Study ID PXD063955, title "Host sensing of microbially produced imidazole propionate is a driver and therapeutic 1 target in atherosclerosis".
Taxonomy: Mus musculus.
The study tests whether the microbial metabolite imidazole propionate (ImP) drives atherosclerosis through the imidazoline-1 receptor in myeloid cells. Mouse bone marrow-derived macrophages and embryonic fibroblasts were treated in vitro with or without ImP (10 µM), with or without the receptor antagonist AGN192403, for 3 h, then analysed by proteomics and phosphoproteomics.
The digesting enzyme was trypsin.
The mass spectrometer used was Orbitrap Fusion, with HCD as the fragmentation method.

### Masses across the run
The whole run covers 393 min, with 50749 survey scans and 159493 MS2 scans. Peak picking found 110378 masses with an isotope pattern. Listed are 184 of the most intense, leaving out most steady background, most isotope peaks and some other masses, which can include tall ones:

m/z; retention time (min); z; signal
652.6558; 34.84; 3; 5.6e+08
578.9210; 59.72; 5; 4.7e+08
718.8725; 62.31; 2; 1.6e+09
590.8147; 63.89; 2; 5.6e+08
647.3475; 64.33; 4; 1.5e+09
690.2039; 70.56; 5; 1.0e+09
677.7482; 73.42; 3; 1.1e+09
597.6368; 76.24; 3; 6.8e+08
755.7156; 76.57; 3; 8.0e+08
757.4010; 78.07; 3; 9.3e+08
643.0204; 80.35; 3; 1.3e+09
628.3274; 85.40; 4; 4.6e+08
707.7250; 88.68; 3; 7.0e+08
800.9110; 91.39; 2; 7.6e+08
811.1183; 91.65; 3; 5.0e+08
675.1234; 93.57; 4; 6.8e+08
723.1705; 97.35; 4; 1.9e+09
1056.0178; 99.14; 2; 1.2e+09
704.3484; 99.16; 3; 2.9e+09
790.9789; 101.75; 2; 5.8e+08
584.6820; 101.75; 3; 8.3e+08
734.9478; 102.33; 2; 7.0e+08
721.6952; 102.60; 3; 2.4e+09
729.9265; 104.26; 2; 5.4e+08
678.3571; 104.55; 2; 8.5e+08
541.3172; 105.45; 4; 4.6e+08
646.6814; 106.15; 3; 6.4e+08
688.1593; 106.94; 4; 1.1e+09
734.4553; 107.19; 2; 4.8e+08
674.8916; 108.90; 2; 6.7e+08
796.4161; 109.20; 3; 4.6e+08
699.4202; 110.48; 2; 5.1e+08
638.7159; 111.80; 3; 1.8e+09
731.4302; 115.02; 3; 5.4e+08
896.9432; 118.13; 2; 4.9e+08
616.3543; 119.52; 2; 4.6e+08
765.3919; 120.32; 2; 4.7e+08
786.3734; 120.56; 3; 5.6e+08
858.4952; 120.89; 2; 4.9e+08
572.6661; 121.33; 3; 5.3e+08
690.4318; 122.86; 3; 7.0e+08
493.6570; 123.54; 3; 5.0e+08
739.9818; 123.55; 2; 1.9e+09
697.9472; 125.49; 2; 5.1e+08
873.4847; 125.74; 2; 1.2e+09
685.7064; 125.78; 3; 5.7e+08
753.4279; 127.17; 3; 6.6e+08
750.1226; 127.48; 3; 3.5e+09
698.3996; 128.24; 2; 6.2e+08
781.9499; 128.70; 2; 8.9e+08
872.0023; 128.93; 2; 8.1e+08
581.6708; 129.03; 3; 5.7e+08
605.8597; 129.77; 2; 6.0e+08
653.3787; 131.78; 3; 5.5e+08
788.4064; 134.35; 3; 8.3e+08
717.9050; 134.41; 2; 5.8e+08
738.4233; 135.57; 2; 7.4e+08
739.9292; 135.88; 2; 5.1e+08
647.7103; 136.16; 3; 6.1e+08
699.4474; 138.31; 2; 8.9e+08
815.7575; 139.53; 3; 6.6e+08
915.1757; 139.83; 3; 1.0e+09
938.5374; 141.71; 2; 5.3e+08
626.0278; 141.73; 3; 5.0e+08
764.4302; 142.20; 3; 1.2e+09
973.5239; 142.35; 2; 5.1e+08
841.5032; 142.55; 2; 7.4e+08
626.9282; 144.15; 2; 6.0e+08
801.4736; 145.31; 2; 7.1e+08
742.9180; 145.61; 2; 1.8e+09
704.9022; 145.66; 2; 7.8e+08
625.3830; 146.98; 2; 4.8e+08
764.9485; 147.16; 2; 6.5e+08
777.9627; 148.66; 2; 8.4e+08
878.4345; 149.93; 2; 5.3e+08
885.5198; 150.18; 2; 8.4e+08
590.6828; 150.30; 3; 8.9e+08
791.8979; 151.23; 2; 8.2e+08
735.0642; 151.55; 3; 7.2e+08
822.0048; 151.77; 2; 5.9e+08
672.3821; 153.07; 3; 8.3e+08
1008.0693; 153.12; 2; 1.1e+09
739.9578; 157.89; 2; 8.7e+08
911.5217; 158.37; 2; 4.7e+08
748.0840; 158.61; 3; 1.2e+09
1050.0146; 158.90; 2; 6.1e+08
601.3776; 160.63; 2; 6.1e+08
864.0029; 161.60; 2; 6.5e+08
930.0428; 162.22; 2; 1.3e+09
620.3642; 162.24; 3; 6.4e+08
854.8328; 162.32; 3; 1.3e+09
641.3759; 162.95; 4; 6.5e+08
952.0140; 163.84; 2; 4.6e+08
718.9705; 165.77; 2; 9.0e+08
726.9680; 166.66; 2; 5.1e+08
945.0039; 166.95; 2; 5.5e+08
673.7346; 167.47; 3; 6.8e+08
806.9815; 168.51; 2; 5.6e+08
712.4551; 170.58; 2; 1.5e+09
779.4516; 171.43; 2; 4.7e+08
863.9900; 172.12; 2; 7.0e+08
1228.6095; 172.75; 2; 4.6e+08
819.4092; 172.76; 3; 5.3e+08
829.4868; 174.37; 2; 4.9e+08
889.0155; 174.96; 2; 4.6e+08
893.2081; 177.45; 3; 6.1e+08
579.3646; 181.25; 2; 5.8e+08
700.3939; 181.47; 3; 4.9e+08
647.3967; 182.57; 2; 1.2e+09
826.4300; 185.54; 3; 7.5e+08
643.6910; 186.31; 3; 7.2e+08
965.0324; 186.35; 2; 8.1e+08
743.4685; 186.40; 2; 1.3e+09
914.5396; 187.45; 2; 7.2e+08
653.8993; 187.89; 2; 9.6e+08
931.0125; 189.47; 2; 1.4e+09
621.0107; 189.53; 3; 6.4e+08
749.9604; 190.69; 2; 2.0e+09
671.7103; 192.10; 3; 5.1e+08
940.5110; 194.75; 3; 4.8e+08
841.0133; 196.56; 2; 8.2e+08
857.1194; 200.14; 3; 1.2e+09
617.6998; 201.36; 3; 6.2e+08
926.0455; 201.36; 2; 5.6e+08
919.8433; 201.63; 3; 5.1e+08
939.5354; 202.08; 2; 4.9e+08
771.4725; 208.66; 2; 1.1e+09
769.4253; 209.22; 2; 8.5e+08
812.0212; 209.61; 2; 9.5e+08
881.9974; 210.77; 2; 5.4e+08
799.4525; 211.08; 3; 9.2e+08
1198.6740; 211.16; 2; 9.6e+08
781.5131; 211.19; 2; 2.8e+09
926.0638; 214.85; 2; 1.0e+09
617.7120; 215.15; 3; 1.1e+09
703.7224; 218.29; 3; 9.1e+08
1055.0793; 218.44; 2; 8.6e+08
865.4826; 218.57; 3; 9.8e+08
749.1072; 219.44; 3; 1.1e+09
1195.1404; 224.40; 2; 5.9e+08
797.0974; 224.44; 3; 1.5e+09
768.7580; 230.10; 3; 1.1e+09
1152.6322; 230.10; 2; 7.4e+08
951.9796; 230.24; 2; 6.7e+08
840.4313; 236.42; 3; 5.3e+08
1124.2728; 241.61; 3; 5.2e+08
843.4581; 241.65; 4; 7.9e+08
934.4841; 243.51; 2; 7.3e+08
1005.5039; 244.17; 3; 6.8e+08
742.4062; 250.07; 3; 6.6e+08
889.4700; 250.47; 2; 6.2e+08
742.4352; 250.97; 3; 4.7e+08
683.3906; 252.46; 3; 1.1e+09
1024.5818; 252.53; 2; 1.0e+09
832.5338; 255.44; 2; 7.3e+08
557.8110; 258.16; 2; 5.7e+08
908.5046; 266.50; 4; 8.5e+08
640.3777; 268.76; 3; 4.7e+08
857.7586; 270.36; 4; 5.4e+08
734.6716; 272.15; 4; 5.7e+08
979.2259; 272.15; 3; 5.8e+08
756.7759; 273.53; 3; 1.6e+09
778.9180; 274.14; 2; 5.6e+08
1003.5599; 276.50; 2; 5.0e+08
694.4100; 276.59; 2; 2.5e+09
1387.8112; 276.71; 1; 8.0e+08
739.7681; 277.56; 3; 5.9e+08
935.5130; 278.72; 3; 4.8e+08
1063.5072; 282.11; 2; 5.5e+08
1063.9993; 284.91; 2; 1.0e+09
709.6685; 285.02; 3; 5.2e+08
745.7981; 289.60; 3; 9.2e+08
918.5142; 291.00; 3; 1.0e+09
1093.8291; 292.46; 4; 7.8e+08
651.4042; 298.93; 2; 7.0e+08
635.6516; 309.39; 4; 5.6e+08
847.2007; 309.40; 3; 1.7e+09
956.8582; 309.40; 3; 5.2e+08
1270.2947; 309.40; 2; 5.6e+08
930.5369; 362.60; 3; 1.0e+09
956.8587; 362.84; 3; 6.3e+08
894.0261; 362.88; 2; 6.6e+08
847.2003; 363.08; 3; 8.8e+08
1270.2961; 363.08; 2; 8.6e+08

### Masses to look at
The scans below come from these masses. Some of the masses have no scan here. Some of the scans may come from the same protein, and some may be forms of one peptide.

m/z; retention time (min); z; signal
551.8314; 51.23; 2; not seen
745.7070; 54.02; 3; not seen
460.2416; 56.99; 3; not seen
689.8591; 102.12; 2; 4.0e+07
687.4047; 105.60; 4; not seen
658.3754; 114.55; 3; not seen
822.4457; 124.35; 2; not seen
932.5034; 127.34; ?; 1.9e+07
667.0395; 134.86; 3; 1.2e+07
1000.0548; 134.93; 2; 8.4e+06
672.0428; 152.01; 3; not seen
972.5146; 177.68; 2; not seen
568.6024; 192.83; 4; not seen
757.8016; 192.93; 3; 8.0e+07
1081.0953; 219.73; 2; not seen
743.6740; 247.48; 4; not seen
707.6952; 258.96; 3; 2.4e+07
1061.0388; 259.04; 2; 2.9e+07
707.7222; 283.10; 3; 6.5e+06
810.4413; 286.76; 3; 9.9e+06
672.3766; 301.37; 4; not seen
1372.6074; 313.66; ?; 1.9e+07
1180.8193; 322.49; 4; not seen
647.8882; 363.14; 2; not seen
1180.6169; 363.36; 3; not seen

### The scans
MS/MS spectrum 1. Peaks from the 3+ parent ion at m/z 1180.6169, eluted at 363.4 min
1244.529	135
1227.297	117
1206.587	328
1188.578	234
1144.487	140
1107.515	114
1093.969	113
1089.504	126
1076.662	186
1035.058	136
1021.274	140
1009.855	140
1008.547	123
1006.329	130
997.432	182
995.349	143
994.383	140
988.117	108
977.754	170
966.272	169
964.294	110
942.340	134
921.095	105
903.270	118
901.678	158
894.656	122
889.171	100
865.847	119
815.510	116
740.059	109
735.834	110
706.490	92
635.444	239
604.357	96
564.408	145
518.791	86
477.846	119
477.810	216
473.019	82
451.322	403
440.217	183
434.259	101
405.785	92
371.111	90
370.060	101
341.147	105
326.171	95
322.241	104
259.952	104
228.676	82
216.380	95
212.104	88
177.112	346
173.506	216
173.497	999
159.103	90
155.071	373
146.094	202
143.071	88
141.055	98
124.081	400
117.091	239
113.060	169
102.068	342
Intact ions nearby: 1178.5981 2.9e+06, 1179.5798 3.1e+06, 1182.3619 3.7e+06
Marked peaks: {"b1": 434.259, "y1": 451.322, "y2": 564.408, "y3": 635.444, "y8": 1076.662, "b8-H2O": 1089.504, "b8": 1107.515, "b9-H2O": 1188.578, "b9": 1206.587}
Putative peptide: (tmtpro)-EAVGDDESVPENVLNFDDLTADALAALK(tmtpro) (0.90)

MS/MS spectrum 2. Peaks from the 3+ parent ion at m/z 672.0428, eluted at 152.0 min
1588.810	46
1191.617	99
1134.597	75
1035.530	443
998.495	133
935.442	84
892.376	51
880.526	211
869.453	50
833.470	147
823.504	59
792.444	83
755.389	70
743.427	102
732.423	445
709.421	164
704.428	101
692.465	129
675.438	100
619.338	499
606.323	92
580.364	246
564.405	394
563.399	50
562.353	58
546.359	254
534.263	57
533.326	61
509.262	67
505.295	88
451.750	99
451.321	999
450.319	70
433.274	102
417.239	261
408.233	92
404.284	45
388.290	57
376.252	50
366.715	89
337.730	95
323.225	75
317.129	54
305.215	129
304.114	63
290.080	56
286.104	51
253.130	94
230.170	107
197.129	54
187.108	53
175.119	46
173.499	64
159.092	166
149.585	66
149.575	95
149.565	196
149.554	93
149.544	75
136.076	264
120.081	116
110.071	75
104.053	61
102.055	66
Marked peaks: {"immonium E": 102.055, "immonium M": 104.053, "internal TSD-H2O": 286.104, "internal TSD": 304.114, "tag ion": 305.215, "internal GMQ": 317.129, "b1": 376.252, "y1": 451.321, "b2": 505.295, "y2": 564.405, "b3": 619.338, "y3-NH3": 675.438, "y3": 692.465, "a4": 704.428, "b4": 732.423, "y4": 823.504, "b5": 833.470, "y5": 880.526, "b7": 1035.530, "b8": 1134.597, "b9": 1191.617}
Putative peptide: (tmtpro)-AENITSDVGMQIK(tmtpro) (0.99)
Likely co-fragmented peptide: (tmtpro)-GALYC(cam)ELC(cam)YEK(tmtpro)/3 at m/z 672.01, with b2 433.274, b3 546.359, y2 580.364, b4 709.421, y3 743.427, b5 869.453, b6 998.495

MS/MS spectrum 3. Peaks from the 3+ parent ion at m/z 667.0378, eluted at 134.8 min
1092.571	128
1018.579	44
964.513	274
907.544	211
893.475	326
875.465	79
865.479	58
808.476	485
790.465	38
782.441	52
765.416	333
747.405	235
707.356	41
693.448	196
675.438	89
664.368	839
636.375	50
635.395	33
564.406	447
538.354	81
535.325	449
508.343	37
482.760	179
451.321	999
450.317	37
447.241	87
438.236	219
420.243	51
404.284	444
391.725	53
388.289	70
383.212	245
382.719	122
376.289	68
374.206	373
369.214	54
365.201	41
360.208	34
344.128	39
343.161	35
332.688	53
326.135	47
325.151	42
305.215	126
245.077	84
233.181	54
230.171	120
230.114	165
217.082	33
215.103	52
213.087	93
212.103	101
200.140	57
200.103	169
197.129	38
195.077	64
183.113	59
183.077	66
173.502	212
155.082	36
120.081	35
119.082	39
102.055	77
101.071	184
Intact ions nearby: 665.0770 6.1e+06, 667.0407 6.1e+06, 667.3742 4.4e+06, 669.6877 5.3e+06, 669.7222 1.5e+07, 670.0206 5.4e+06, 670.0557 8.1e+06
Marked peaks: {"immonium Q": 101.071, "immonium E": 102.055, "internal QA": 200.103, "internal TQ-H2O": 212.103, "internal VD": 215.103, "internal DE-CO": 217.082, "internal TQ": 230.114, "internal DE": 245.077, "tag ion": 305.215, "internal QVD": 343.161, "a1": 376.289, "b1": 404.284, "y1": 451.321, "b2": 535.325, "y2": 564.406, "a3": 636.375, "b3": 664.368, "y3-H2O": 675.438, "y3": 693.448, "b4-H2O": 747.405, "b4": 765.416, "y4-H2O": 790.465, "y4": 808.476, "a5": 865.479, "b5-H2O": 875.465, "b5": 893.475, "y5": 907.544, "b6": 964.513, "y6-NH3": 1018.579, "b7": 1092.571}
Putative peptide: (tmtpro)-VMETQAQVDELK(tmtpro) (0.99)

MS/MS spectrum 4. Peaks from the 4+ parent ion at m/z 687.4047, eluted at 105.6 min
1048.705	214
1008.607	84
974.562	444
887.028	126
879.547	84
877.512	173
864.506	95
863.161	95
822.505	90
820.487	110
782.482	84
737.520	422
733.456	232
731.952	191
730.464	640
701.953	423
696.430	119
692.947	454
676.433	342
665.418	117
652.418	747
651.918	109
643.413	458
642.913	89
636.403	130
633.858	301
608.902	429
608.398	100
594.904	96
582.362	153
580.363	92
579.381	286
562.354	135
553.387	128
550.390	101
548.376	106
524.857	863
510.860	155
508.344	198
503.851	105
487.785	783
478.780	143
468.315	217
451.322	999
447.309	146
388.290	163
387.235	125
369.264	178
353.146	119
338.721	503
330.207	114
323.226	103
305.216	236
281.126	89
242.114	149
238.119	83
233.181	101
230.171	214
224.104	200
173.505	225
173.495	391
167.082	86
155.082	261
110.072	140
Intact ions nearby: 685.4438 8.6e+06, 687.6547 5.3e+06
Marked peaks: {"internal GP": 155.082, "internal GPS-H2O": 224.104, "internal GPS": 242.114, "tag ion": 305.216, "y3-NH3 2+": 330.207, "y3 2+": 338.721, "b1 2+": 369.264, "y1": 451.322, "b3 2+": 468.315, "y7-H2O 2+": 478.780, "y7 2+": 487.785, "b4 2+": 524.857, "y2-NH3": 562.354, "y2": 579.381, "b6 2+": 608.902, "b7-H2O 2+": 643.413, "b7 2+": 652.418, "y3": 676.433, "b8-H2O 2+": 692.947, "b8 2+": 701.953, "b9 2+": 730.464, "y4": 733.456, "b1": 737.520, "y5": 820.487, "b11 2+": 822.505, "y6": 877.512, "b12 2+": 887.028, "y7": 974.562, "b4": 1048.705}
Putative peptide: (tmtpro)-K(tmtpro)PTLPASVGPSEPGSGPQK(tmtpro) (0.99)

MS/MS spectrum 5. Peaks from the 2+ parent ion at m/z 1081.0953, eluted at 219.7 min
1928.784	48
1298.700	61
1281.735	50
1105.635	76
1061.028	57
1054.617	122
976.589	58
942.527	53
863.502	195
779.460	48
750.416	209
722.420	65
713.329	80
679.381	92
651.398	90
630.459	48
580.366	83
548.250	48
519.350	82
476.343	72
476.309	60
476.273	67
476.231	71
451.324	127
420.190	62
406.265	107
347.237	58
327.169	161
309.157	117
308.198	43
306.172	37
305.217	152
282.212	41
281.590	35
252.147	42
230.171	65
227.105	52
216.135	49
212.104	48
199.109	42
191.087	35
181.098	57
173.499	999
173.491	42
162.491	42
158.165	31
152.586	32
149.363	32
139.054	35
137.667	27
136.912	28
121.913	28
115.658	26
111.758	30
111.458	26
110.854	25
Marked peaks: {"tag ion": 305.217, "b1": 406.265, "y1": 451.324, "b2": 519.350, "y2": 580.366, "y3": 651.398, "b3": 679.381, "a4": 722.420, "b4": 750.416, "y4": 779.460, "b5": 863.502, "y5": 942.527, "b6": 976.589, "b7": 1105.635, "y8": 1298.700}
Putative peptide: (tmtpro)-TIC(cam)AILENYQAEK(tmtpro) (0.99)

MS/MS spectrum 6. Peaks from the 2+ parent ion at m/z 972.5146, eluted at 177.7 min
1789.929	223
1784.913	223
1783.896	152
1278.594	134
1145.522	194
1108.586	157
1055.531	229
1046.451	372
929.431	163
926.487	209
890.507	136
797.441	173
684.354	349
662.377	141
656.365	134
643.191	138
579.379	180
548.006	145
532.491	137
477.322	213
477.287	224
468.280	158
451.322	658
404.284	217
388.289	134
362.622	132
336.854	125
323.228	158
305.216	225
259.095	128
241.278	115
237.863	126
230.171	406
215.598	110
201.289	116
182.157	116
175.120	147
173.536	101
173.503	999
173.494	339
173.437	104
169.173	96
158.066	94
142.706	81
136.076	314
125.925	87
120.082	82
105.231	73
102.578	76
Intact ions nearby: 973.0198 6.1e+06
Marked peaks: {"immonium F": 120.082, "immonium Y": 136.076, "tag ion": 305.216, "y1": 451.322, "b1": 468.280, "y2": 579.379, "a3": 656.365, "b3": 684.354, "b4": 797.441, "b5": 926.487, "b6": 1055.531}
Putative peptide: (tmtpro)-YSEIEEFYQK(tmtpro) (0.99)

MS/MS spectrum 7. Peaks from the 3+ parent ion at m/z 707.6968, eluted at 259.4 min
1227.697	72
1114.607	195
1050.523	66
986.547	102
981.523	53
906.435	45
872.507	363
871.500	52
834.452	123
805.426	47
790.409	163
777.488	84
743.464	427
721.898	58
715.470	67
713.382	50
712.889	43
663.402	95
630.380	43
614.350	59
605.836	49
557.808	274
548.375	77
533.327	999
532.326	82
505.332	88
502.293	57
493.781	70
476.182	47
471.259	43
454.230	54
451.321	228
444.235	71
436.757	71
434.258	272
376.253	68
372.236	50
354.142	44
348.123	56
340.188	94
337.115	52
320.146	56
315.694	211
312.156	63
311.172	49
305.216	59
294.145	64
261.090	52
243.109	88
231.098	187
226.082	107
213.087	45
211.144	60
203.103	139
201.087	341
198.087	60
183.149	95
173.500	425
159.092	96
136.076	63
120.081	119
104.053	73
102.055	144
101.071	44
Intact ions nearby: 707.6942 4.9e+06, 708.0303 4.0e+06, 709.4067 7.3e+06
Marked peaks: {"immonium Q": 101.071, "immonium E": 102.055, "immonium M": 104.053, "y2-H2O": 201.087, "tag ion": 305.216, "y3": 320.146, "internal PLE": 340.188, "internal SME": 348.123, "b1": 434.258, "internal PLEN": 454.230, "internal QSME": 476.182, "a2": 505.332, "b2": 533.327, "b3": 630.380, "a4": 715.470, "b4": 743.464, "b5": 872.507, "b6": 986.547, "b7": 1114.607, "b8": 1227.697}
Putative peptide: (tmtpro)-EVPLENQLQSMEVTEA (0.99)

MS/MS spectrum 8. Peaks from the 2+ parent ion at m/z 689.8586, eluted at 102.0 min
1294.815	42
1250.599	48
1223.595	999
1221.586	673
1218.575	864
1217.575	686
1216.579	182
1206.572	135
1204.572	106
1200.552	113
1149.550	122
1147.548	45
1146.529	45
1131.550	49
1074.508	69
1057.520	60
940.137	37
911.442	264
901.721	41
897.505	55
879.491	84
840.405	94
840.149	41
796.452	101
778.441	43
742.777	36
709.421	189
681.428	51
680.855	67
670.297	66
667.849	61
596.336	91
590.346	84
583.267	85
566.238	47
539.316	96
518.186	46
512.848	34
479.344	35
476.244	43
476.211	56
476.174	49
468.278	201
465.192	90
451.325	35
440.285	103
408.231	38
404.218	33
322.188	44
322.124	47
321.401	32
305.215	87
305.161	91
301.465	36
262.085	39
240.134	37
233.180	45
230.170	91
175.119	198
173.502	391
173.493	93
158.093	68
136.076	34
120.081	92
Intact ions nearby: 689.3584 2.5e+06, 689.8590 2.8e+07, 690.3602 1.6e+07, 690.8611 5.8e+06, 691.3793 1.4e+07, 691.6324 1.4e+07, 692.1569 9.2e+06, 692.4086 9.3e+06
Marked peaks: {"immonium F": 120.081, "immonium Y": 136.076, "y1-NH3": 158.093, "y1": 175.119, "y2-NH3": 305.161, "tag ion": 305.215, "y2": 322.188, "a1": 440.285, "y3-NH3": 465.192, "b1": 468.278, "b2": 539.316, "y4-NH3": 566.238, "y4": 583.267, "b3": 596.336, "y5": 670.297, "precursor-H2O 2+": 680.855, "a4": 681.428, "b4": 709.421, "b5-H2O": 778.441, "b5": 796.452, "y7": 840.405, "b6-H2O": 879.491, "b6": 897.505, "y8": 911.442}
Putative peptide: (tmtpro)-YAGLSTC(cam)FR (0.99)

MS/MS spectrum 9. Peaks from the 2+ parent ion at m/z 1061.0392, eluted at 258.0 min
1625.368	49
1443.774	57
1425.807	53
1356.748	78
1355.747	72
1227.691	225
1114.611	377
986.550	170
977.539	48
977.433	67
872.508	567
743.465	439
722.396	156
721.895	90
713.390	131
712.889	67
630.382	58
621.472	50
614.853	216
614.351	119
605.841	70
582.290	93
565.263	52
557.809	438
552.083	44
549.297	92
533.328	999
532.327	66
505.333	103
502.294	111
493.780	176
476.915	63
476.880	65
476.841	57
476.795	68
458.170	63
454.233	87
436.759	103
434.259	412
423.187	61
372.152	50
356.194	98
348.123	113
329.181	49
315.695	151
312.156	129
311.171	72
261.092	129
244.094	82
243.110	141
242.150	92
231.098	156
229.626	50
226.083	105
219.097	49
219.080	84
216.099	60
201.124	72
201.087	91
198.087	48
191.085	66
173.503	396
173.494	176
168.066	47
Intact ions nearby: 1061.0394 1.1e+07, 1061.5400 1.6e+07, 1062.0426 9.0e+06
The same neutral mass as scan 7, in a different charge state. The peaks in common include scan 7's b1, b2, b3, b4, b5, b6, b7 and b8.
Marked peaks: {"internal SM-CO": 191.085, "internal QS-H2O": 198.087, "y2-H2O": 201.087, "internal VT": 201.124, "internal QS": 216.099, "internal SM": 219.080, "y2": 219.097, "internal EN-H2O": 226.083, "internal TE": 231.098, "internal QL": 242.150, "internal NQ": 243.110, "internal EN": 244.094, "internal ME": 261.092, "internal LQS-H2O": 311.171, "internal LQS": 329.181, "internal SME": 348.123, "internal NQL": 356.194, "internal ENQ": 372.152, "b1": 434.259, "internal PLEN": 454.233, "a2": 505.333, "b2": 533.328, "internal PLENQ": 582.290, "b3": 630.382, "b4": 743.465, "b5": 872.508, "b6": 986.550, "b7": 1114.611, "b8": 1227.691, "b9": 1355.747, "b9 iso1": 1356.748}
Putative peptide: (tmtpro)-EVPLENQLQSMEVTEA (0.99)

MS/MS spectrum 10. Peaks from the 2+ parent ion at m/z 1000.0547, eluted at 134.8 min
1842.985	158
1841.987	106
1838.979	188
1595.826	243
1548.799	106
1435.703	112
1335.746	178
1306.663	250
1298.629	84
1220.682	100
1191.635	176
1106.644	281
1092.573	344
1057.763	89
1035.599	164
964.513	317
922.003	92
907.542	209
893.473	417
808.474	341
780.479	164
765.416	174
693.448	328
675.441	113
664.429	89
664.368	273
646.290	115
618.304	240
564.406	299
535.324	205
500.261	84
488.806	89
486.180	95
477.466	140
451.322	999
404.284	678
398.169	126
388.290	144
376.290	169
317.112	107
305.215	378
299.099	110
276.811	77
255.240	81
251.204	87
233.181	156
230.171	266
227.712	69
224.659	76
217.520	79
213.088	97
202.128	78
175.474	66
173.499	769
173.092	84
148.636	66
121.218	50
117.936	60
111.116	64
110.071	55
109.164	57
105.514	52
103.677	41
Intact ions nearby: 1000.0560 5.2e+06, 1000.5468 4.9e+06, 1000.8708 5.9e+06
The same neutral mass as scan 3, at another charge and at about the same time. Shared peaks include that scan's b5, b6, b7, y1, y2, y3, y4 and y5.
Marked peaks: {"tag ion": 305.215, "a1": 376.290, "b1": 404.284, "y1": 451.322, "b2": 535.324, "y2": 564.406, "b3": 664.368, "y3-H2O": 675.441, "y3": 693.448, "b4": 765.416, "y4": 808.474, "b5": 893.473, "y5": 907.542, "b6": 964.513, "y6": 1035.599, "b7": 1092.573, "y7": 1106.644, "b8": 1191.635, "b9": 1306.663, "y9": 1335.746, "b10": 1435.703, "b11": 1548.799, "y11": 1595.826}
Putative peptide: (tmtpro)-VMETQAQVDELK(tmtpro) (0.99)

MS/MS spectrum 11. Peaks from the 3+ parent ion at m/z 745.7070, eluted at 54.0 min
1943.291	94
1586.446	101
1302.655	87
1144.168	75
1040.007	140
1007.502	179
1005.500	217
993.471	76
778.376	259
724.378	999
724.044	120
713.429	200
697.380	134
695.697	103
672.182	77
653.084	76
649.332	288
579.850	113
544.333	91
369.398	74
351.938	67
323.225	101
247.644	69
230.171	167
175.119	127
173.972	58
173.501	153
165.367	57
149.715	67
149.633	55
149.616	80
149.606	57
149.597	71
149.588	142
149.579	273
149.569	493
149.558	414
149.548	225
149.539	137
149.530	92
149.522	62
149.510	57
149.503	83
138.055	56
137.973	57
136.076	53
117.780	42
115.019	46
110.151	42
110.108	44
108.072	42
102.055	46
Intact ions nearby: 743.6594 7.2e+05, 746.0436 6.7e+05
Marked peaks: no assignments
Putative peptide: no confident match

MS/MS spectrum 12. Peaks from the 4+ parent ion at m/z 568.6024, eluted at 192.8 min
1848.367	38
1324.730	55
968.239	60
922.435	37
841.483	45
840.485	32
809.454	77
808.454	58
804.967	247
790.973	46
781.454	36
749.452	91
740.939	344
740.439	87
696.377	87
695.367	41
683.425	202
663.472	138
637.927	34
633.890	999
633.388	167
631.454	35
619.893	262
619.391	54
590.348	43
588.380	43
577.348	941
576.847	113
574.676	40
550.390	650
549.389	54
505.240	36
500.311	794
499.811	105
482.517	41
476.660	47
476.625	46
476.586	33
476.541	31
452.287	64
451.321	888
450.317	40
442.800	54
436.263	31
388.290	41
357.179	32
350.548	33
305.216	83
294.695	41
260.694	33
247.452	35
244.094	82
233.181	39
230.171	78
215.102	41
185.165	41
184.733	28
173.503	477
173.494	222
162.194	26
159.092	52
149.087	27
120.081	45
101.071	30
Marked peaks: {"immonium Q": 101.071, "immonium F": 120.081, "internal VD": 215.102, "internal DQ": 244.094, "tag ion": 305.216, "internal DQL": 357.179, "b2 2+": 442.800, "y1": 451.321, "b1": 452.287, "b3 2+": 500.311, "y2": 550.390, "b5 2+": 577.348, "b6 2+": 633.890, "y3": 663.472, "b7 2+": 683.425, "b8 2+": 740.939, "b9 2+": 804.967}
Putative peptide: (tmtpro)-FK(tmtpro)DPGLVDQLVK(tmtpro) (0.99)

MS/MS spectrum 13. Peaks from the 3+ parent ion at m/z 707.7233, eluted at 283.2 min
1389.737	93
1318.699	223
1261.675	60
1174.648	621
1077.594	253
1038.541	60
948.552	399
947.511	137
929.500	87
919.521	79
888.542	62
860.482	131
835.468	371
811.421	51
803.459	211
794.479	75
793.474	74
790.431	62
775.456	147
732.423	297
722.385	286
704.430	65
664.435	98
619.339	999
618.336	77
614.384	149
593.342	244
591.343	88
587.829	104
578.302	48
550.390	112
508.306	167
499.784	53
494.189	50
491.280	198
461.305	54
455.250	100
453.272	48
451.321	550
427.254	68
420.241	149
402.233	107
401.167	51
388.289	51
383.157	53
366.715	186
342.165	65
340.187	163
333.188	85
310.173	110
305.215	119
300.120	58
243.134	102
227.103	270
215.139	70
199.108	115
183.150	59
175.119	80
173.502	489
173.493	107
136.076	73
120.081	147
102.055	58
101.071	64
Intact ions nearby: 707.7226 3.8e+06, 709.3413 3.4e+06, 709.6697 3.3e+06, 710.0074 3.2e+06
Marked peaks: {"immonium Q": 101.071, "immonium E": 102.055, "immonium F": 120.081, "y1": 175.119, "internal PE-CO": 199.108, "internal EL-CO": 215.139, "internal PE": 227.103, "internal EL": 243.134, "tag ion": 305.215, "y3": 333.188, "internal PEL": 340.187, "b1": 420.241, "internal PELL": 453.272, "b2": 491.280, "y10 2+": 587.829, "a3": 591.343, "y5": 593.342, "b3": 619.339, "a4": 704.430, "y6": 722.385, "b4": 732.423, "b5": 803.459, "y7": 835.468, "b6": 860.482, "a7": 919.521, "b7-H2O": 929.500, "b7": 947.511, "y8": 948.552, "y9": 1077.594, "y10": 1174.648, "y11": 1261.675, "y12": 1318.699, "y13": 1389.737}
Putative peptide: (tmtpro)-DAQLAGSPELLEFLGTR (0.99)

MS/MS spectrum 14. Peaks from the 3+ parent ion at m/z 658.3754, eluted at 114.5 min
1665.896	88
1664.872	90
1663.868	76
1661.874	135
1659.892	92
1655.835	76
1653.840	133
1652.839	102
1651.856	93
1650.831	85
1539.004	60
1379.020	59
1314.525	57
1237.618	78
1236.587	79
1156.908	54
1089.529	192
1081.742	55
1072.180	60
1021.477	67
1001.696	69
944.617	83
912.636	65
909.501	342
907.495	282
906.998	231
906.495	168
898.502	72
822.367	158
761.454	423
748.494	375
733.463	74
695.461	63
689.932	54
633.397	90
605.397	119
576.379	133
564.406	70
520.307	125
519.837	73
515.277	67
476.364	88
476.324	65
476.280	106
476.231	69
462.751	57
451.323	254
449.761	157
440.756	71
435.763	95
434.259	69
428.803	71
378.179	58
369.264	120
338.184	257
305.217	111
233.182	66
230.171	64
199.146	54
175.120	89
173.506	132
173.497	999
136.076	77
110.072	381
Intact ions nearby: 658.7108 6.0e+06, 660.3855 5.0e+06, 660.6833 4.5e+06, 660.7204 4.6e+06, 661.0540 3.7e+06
Marked peaks: {"immonium Y": 136.076, "y1": 175.120, "tag ion": 305.217, "y2": 338.184, "b1 2+": 369.264, "b4 2+": 519.837, "b5 2+": 576.379, "y6": 822.367, "y9": 1089.529, "y10": 1236.587}
Putative peptide: (tmtpro)-K(tmtpro)FPGLPEEEYR (0.60); or anything else (0.40)
Likely co-fragmented peptide: (tmtpro)-SQLQHMPVPSIK(tmtpro)/3 at m/z 658.39, with y1 451.323, b2 520.307, y2 564.406, b3 633.397, y4 748.494, b4 761.454, y6 944.617

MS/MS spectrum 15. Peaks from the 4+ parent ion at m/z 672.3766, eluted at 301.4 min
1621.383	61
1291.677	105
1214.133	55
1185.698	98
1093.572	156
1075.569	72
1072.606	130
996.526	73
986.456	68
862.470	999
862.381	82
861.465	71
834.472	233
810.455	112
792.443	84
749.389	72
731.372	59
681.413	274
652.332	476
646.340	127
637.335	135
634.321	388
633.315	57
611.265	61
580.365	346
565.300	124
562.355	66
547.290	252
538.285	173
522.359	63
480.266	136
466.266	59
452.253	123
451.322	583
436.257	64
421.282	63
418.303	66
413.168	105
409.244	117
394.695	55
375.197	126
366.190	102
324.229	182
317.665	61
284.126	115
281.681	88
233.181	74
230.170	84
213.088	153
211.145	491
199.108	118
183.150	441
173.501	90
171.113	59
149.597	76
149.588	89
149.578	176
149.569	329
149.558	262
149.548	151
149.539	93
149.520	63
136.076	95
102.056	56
Marked peaks: {"immonium E": 102.056, "internal PT-CO": 171.113, "internal PI-CO": 183.150, "internal PT": 199.108, "internal PI": 211.145, "internal PD": 213.088, "y2-H2O 2+": 281.681, "internal PDA": 284.126, "internal IPI": 324.229, "internal PLPT": 409.244, "internal PDAE": 413.168, "internal PIPI": 421.282, "b1": 436.257, "y1": 451.322, "y7-H2O 2+": 538.285, "y7 2+": 547.290, "y2-H2O": 562.355, "b2": 565.300, "y2": 580.365, "b3-H2O": 634.321, "y9-H2O 2+": 637.335, "y9 2+": 646.340, "b3": 652.332, "y3": 681.413, "b4-H2O": 731.372, "b4": 749.389, "y4-H2O": 792.443, "y4": 810.455, "a5": 834.472, "b5": 862.470, "y6": 996.526, "b7": 1072.606, "y7-H2O": 1075.569, "y7": 1093.572, "b8": 1185.698, "y9": 1291.677}
Putative peptide: (tmtpro)-MESPIPILPLPTPDAETEK(tmtpro) (0.99)

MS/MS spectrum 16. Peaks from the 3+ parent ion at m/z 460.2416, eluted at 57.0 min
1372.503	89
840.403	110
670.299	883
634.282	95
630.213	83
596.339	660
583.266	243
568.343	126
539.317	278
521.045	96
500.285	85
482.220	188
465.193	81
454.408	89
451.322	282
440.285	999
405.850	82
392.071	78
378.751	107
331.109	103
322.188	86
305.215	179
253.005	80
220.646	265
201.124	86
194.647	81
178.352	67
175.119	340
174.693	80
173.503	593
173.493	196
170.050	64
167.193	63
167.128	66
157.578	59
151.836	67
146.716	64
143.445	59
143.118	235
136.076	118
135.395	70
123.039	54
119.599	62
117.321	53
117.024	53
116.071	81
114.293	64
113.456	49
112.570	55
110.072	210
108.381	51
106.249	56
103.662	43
The same neutral mass as scan 8, in a different charge state, but 45 min earlier. The peaks in common include that scan's b2, b3, y1, y2, y4, y5 and y7.
Marked peaks: {"immonium Y": 136.076, "y1": 175.119, "internal LS": 201.124, "tag ion": 305.215, "y2": 322.188, "a1": 440.285, "y3-NH3": 465.193, "y3": 482.220, "b2": 539.317, "a3": 568.343, "y4": 583.266, "b3": 596.339, "y5": 670.299, "y7": 840.403}
Putative peptide: (tmtpro)-YAGLSTC(cam)FR (0.99)

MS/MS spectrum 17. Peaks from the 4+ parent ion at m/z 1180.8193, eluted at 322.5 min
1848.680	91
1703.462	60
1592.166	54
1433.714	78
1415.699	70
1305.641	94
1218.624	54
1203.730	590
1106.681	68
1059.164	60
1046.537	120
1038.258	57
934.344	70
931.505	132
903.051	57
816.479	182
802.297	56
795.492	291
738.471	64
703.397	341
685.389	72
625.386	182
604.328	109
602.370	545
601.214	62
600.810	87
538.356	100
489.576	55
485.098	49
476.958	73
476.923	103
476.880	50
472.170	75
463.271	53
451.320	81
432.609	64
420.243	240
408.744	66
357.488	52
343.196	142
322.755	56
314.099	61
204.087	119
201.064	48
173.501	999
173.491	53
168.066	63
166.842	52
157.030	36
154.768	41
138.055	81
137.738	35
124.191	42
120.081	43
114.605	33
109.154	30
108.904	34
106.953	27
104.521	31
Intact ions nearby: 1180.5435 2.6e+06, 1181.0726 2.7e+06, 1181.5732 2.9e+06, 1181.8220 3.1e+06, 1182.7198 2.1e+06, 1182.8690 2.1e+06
Marked peaks: {"immonium F": 120.081, "b1": 420.243, "y1": 451.320, "internal PGDSD": 472.170, "y2": 538.356, "internal PGDSDE": 601.214, "y9 2+": 602.370, "b3": 604.328, "y3": 625.386, "b4-H2O": 685.389, "b4": 703.397, "y4": 738.471, "y5": 795.492, "b5": 816.479, "b6": 931.505, "b7": 1046.537, "y8": 1106.681, "y9": 1203.730, "b9": 1218.624, "b11-H2O": 1415.699, "b11": 1433.714}
Putative peptide: (tmtpro)-DPSVLDDTASQPGDSDEAFDFFEQQDEVQPPTLGLSSK(tmtpro) (0.90)

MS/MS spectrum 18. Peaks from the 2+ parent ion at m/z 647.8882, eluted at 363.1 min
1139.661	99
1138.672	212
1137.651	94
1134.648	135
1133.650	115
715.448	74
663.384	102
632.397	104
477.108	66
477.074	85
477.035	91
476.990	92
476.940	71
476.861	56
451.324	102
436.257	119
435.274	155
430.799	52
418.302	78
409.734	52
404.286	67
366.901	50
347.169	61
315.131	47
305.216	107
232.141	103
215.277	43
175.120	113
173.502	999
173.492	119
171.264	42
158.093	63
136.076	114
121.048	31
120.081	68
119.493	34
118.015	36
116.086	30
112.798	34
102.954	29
Marked peaks: no assignments
Putative peptide: unknown

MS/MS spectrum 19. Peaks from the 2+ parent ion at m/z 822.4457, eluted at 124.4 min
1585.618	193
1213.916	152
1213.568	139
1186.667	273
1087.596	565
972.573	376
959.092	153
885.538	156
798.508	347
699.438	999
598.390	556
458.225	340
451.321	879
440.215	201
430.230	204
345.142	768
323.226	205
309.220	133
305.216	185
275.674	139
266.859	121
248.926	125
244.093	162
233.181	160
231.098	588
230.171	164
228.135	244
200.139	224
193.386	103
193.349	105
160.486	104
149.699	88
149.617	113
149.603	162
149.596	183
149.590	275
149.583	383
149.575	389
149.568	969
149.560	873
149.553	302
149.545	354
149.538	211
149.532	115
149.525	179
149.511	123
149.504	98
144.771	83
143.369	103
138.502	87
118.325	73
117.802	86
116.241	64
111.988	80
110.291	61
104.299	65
Marked peaks: {"internal NL-CO": 200.139, "internal NL": 228.135, "b2": 231.098, "internal EN": 244.093, "tag ion": 305.216, "b3": 345.142, "a4": 430.230, "b4-H2O": 440.215, "y1": 451.321, "b4": 458.225, "y2": 598.390, "y3": 699.438, "y4": 798.508, "y5": 885.538, "y6": 972.573, "y7": 1087.596, "y8": 1186.667}
Putative peptide: TENLVDSSVTFK(tmtpro) (0.99)

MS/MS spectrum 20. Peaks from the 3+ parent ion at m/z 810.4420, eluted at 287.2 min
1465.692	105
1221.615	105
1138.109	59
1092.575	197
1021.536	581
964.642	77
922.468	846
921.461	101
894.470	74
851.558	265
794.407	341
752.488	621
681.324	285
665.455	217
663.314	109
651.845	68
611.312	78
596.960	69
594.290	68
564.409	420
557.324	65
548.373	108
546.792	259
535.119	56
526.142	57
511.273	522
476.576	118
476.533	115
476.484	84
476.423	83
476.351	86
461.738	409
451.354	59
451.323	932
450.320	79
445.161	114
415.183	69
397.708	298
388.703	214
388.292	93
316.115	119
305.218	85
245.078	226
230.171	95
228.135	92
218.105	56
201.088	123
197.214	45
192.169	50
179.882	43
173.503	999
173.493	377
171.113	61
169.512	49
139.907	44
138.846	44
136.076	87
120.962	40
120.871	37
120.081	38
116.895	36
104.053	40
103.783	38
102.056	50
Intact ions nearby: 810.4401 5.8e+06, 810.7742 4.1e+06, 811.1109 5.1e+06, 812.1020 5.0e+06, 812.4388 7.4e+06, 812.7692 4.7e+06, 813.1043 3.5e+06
Marked peaks: {"immonium E": 102.056, "internal VA": 171.113, "internal AE": 201.088, "internal QV": 228.135, "internal ED": 245.078, "tag ion": 305.218, "internal AED": 316.115, "internal VAED": 415.183, "internal AEDE": 445.161, "y1": 451.323, "y2": 564.409, "b2": 594.290, "b3-H2O": 663.314, "y3": 665.455, "b3": 681.324, "y4": 752.488, "b4": 794.407, "y5": 851.558, "a5": 894.470, "b5": 922.468, "y6": 964.642, "b6": 1021.536, "b7": 1092.575, "b8": 1221.615, "b10": 1465.692}
Putative peptide: (tmtpro)-EC(cam)SLQVAEDELVSTLK(tmtpro) (0.99)

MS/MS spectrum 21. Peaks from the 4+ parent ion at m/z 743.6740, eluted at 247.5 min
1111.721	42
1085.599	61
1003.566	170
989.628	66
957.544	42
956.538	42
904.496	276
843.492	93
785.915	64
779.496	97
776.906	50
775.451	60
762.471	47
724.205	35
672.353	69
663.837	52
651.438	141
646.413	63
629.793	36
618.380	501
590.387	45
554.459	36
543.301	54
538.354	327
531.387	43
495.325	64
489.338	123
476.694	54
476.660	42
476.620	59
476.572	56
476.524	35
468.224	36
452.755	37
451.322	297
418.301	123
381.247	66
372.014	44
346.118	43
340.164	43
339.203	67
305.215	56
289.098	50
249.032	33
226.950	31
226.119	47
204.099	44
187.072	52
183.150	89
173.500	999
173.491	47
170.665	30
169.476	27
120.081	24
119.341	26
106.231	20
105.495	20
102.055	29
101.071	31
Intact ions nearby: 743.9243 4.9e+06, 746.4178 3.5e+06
Marked peaks: {"immonium Q": 101.071, "immonium E": 102.055, "tag ion": 305.215, "internal PIQ": 339.203, "internal PQN": 340.164, "y4-H2O 2+": 381.247, "b1": 418.301, "y1": 451.322, "internal PQNQ": 468.224, "b2": 489.338, "y6 2+": 495.325, "y2": 538.354, "a3": 590.387, "b3": 618.380, "y3": 651.438, "y4-NH3": 762.471, "y4": 779.496, "b5": 843.492, "b6": 957.544, "y6": 989.628, "b7": 1085.599}
Putative peptide: (tmtpro)-LAEPQNQGNSQVLLDAPIQLSK(tmtpro) (0.99)

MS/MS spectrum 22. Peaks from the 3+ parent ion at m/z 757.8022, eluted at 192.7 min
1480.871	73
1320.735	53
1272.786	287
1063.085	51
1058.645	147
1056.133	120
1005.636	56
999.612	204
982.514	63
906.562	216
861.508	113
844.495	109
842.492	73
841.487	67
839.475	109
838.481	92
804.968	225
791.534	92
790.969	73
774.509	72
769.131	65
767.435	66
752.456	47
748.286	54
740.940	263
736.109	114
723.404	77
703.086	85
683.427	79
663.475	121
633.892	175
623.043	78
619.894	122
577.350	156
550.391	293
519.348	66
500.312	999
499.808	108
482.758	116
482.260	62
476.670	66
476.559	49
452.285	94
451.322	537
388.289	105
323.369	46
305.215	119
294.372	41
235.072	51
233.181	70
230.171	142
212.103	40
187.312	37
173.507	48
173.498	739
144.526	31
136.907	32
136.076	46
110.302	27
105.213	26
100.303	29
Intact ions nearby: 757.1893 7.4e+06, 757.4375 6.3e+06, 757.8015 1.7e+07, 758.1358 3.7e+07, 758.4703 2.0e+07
The same neutral mass as scan 12, in a different charge state and at about the same time. Recurring here: scan 12's b5 2+, b6 2+, b7 2+, b8 2+, b9 2+, y1, y2 and y3.
Marked peaks: {"tag ion": 305.215, "y1": 451.322, "b1": 452.285, "internal PGLVD": 482.260, "b3 2+": 500.312, "y2": 550.391, "b5 2+": 577.350, "b6 2+": 633.892, "y3": 663.475, "b7 2+": 683.427, "b8 2+": 740.940, "y4-NH3": 774.509, "y4": 791.534, "b9 2+": 804.968, "b10 2+": 861.508, "y5": 906.562, "b3": 999.612, "y6": 1005.636, "y9": 1272.786, "b8": 1480.871}
Putative peptide: (tmtpro)-FK(tmtpro)DPGLVDQLVK(tmtpro) (0.99)

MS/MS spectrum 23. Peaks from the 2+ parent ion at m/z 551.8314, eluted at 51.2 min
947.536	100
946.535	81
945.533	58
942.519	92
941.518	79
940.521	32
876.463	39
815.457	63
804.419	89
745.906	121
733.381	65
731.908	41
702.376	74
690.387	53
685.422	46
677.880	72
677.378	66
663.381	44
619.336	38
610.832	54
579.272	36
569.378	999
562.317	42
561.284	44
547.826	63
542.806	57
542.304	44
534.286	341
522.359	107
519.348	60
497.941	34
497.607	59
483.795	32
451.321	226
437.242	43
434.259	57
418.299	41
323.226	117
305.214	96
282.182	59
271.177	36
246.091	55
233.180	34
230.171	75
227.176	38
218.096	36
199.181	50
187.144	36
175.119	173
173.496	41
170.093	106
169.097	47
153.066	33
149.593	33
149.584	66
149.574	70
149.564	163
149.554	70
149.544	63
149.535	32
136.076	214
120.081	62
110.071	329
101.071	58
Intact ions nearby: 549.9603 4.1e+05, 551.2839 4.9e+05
Marked peaks: {"y1": 175.119, "y2-NH3": 271.177, "internal PAL": 282.182, "tag ion": 305.214, "b3": 534.286, "y5": 569.378, "b5": 702.376, "b6": 815.457}
Putative peptide: (tmtpro)-GGDPALIR (0.40); or anything else (0.60)

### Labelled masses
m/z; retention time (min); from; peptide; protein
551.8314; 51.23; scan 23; (tmtpro)-GGDPALIR (only a guess); Sars1, if the peptide is right
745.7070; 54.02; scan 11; unassigned; -
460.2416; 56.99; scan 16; (tmtpro)-YAGLSTC(cam)FR; Sars1
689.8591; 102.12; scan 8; (tmtpro)-YAGLSTC(cam)FR; Sars1
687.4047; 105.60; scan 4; (tmtpro)-K(tmtpro)PTLPASVGPSEPGSGPQK(tmtpro); Hs1bp3
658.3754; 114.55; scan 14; (tmtpro)-K(tmtpro)FPGLPEEEYR (uncertain); Abcf3, if the peptide is right
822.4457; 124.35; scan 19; TENLVDSSVTFK(tmtpro); Vamp7
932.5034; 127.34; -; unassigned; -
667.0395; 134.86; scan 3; (tmtpro)-VMETQAQVDELK(tmtpro); Vamp7
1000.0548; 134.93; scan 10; (tmtpro)-VMETQAQVDELK(tmtpro); Vamp7
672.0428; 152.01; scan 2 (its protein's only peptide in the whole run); (tmtpro)-AENITSDVGMQIK(tmtpro); Tnfaip2 (rests on one peptide)
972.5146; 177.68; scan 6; (tmtpro)-YSEIEEFYQK(tmtpro); Hs1bp3
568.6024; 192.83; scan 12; (tmtpro)-FK(tmtpro)DPGLVDQLVK(tmtpro); Sars1
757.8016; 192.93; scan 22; (tmtpro)-FK(tmtpro)DPGLVDQLVK(tmtpro); Sars1
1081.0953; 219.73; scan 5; (tmtpro)-TIC(cam)AILENYQAEK(tmtpro); Sars1
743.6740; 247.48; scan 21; (tmtpro)-LAEPQNQGNSQVLLDAPIQLSK(tmtpro); Abcf3
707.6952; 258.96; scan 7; (tmtpro)-EVPLENQLQSMEVTEA; Sars1
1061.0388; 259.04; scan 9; (tmtpro)-EVPLENQLQSMEVTEA; Sars1
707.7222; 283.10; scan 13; (tmtpro)-DAQLAGSPELLEFLGTR; Hs1bp3
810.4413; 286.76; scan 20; (tmtpro)-EC(cam)SLQVAEDELVSTLK(tmtpro); Ubl4a
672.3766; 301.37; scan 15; (tmtpro)-MESPIPILPLPTPDAETEK(tmtpro); Septin5
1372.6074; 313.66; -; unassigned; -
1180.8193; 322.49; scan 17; (tmtpro)-DPSVLDDTASQPGDSDEAFDFFEQQDEVQPPTLGLSSK(tmtpro); Hs1bp3
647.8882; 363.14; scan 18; unassigned; -
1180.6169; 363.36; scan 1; (tmtpro)-EAVGDDESVPENVLNFDDLTADALAALK(tmtpro); Sars1

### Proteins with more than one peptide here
- Scans 1, 5, 7, 8, 9, 12, 16 and 22: 5 peptides of Serine--tRNA ligase, cytoplasmic (Sars1, P26638). These scans cover residues 27-38, 72-99, 294-302, 436-448 and 497-512 of its 512 residues. Scan 23 may belong here too.
- Scans 3, 10 and 19: 2 peptides of Vesicle-associated membrane protein 7 (Vamp7, P70280). These scans cover residues 126-137 and 161-172 of its 220 residues.
- Scans 4, 6, 13 and 17: 4 peptides of HCLS1-binding protein 3 (Hs1bp3, Q3TC93). These scans cover residues 71-80, 122-138, 149-186 and 347-365 of its 395 residues.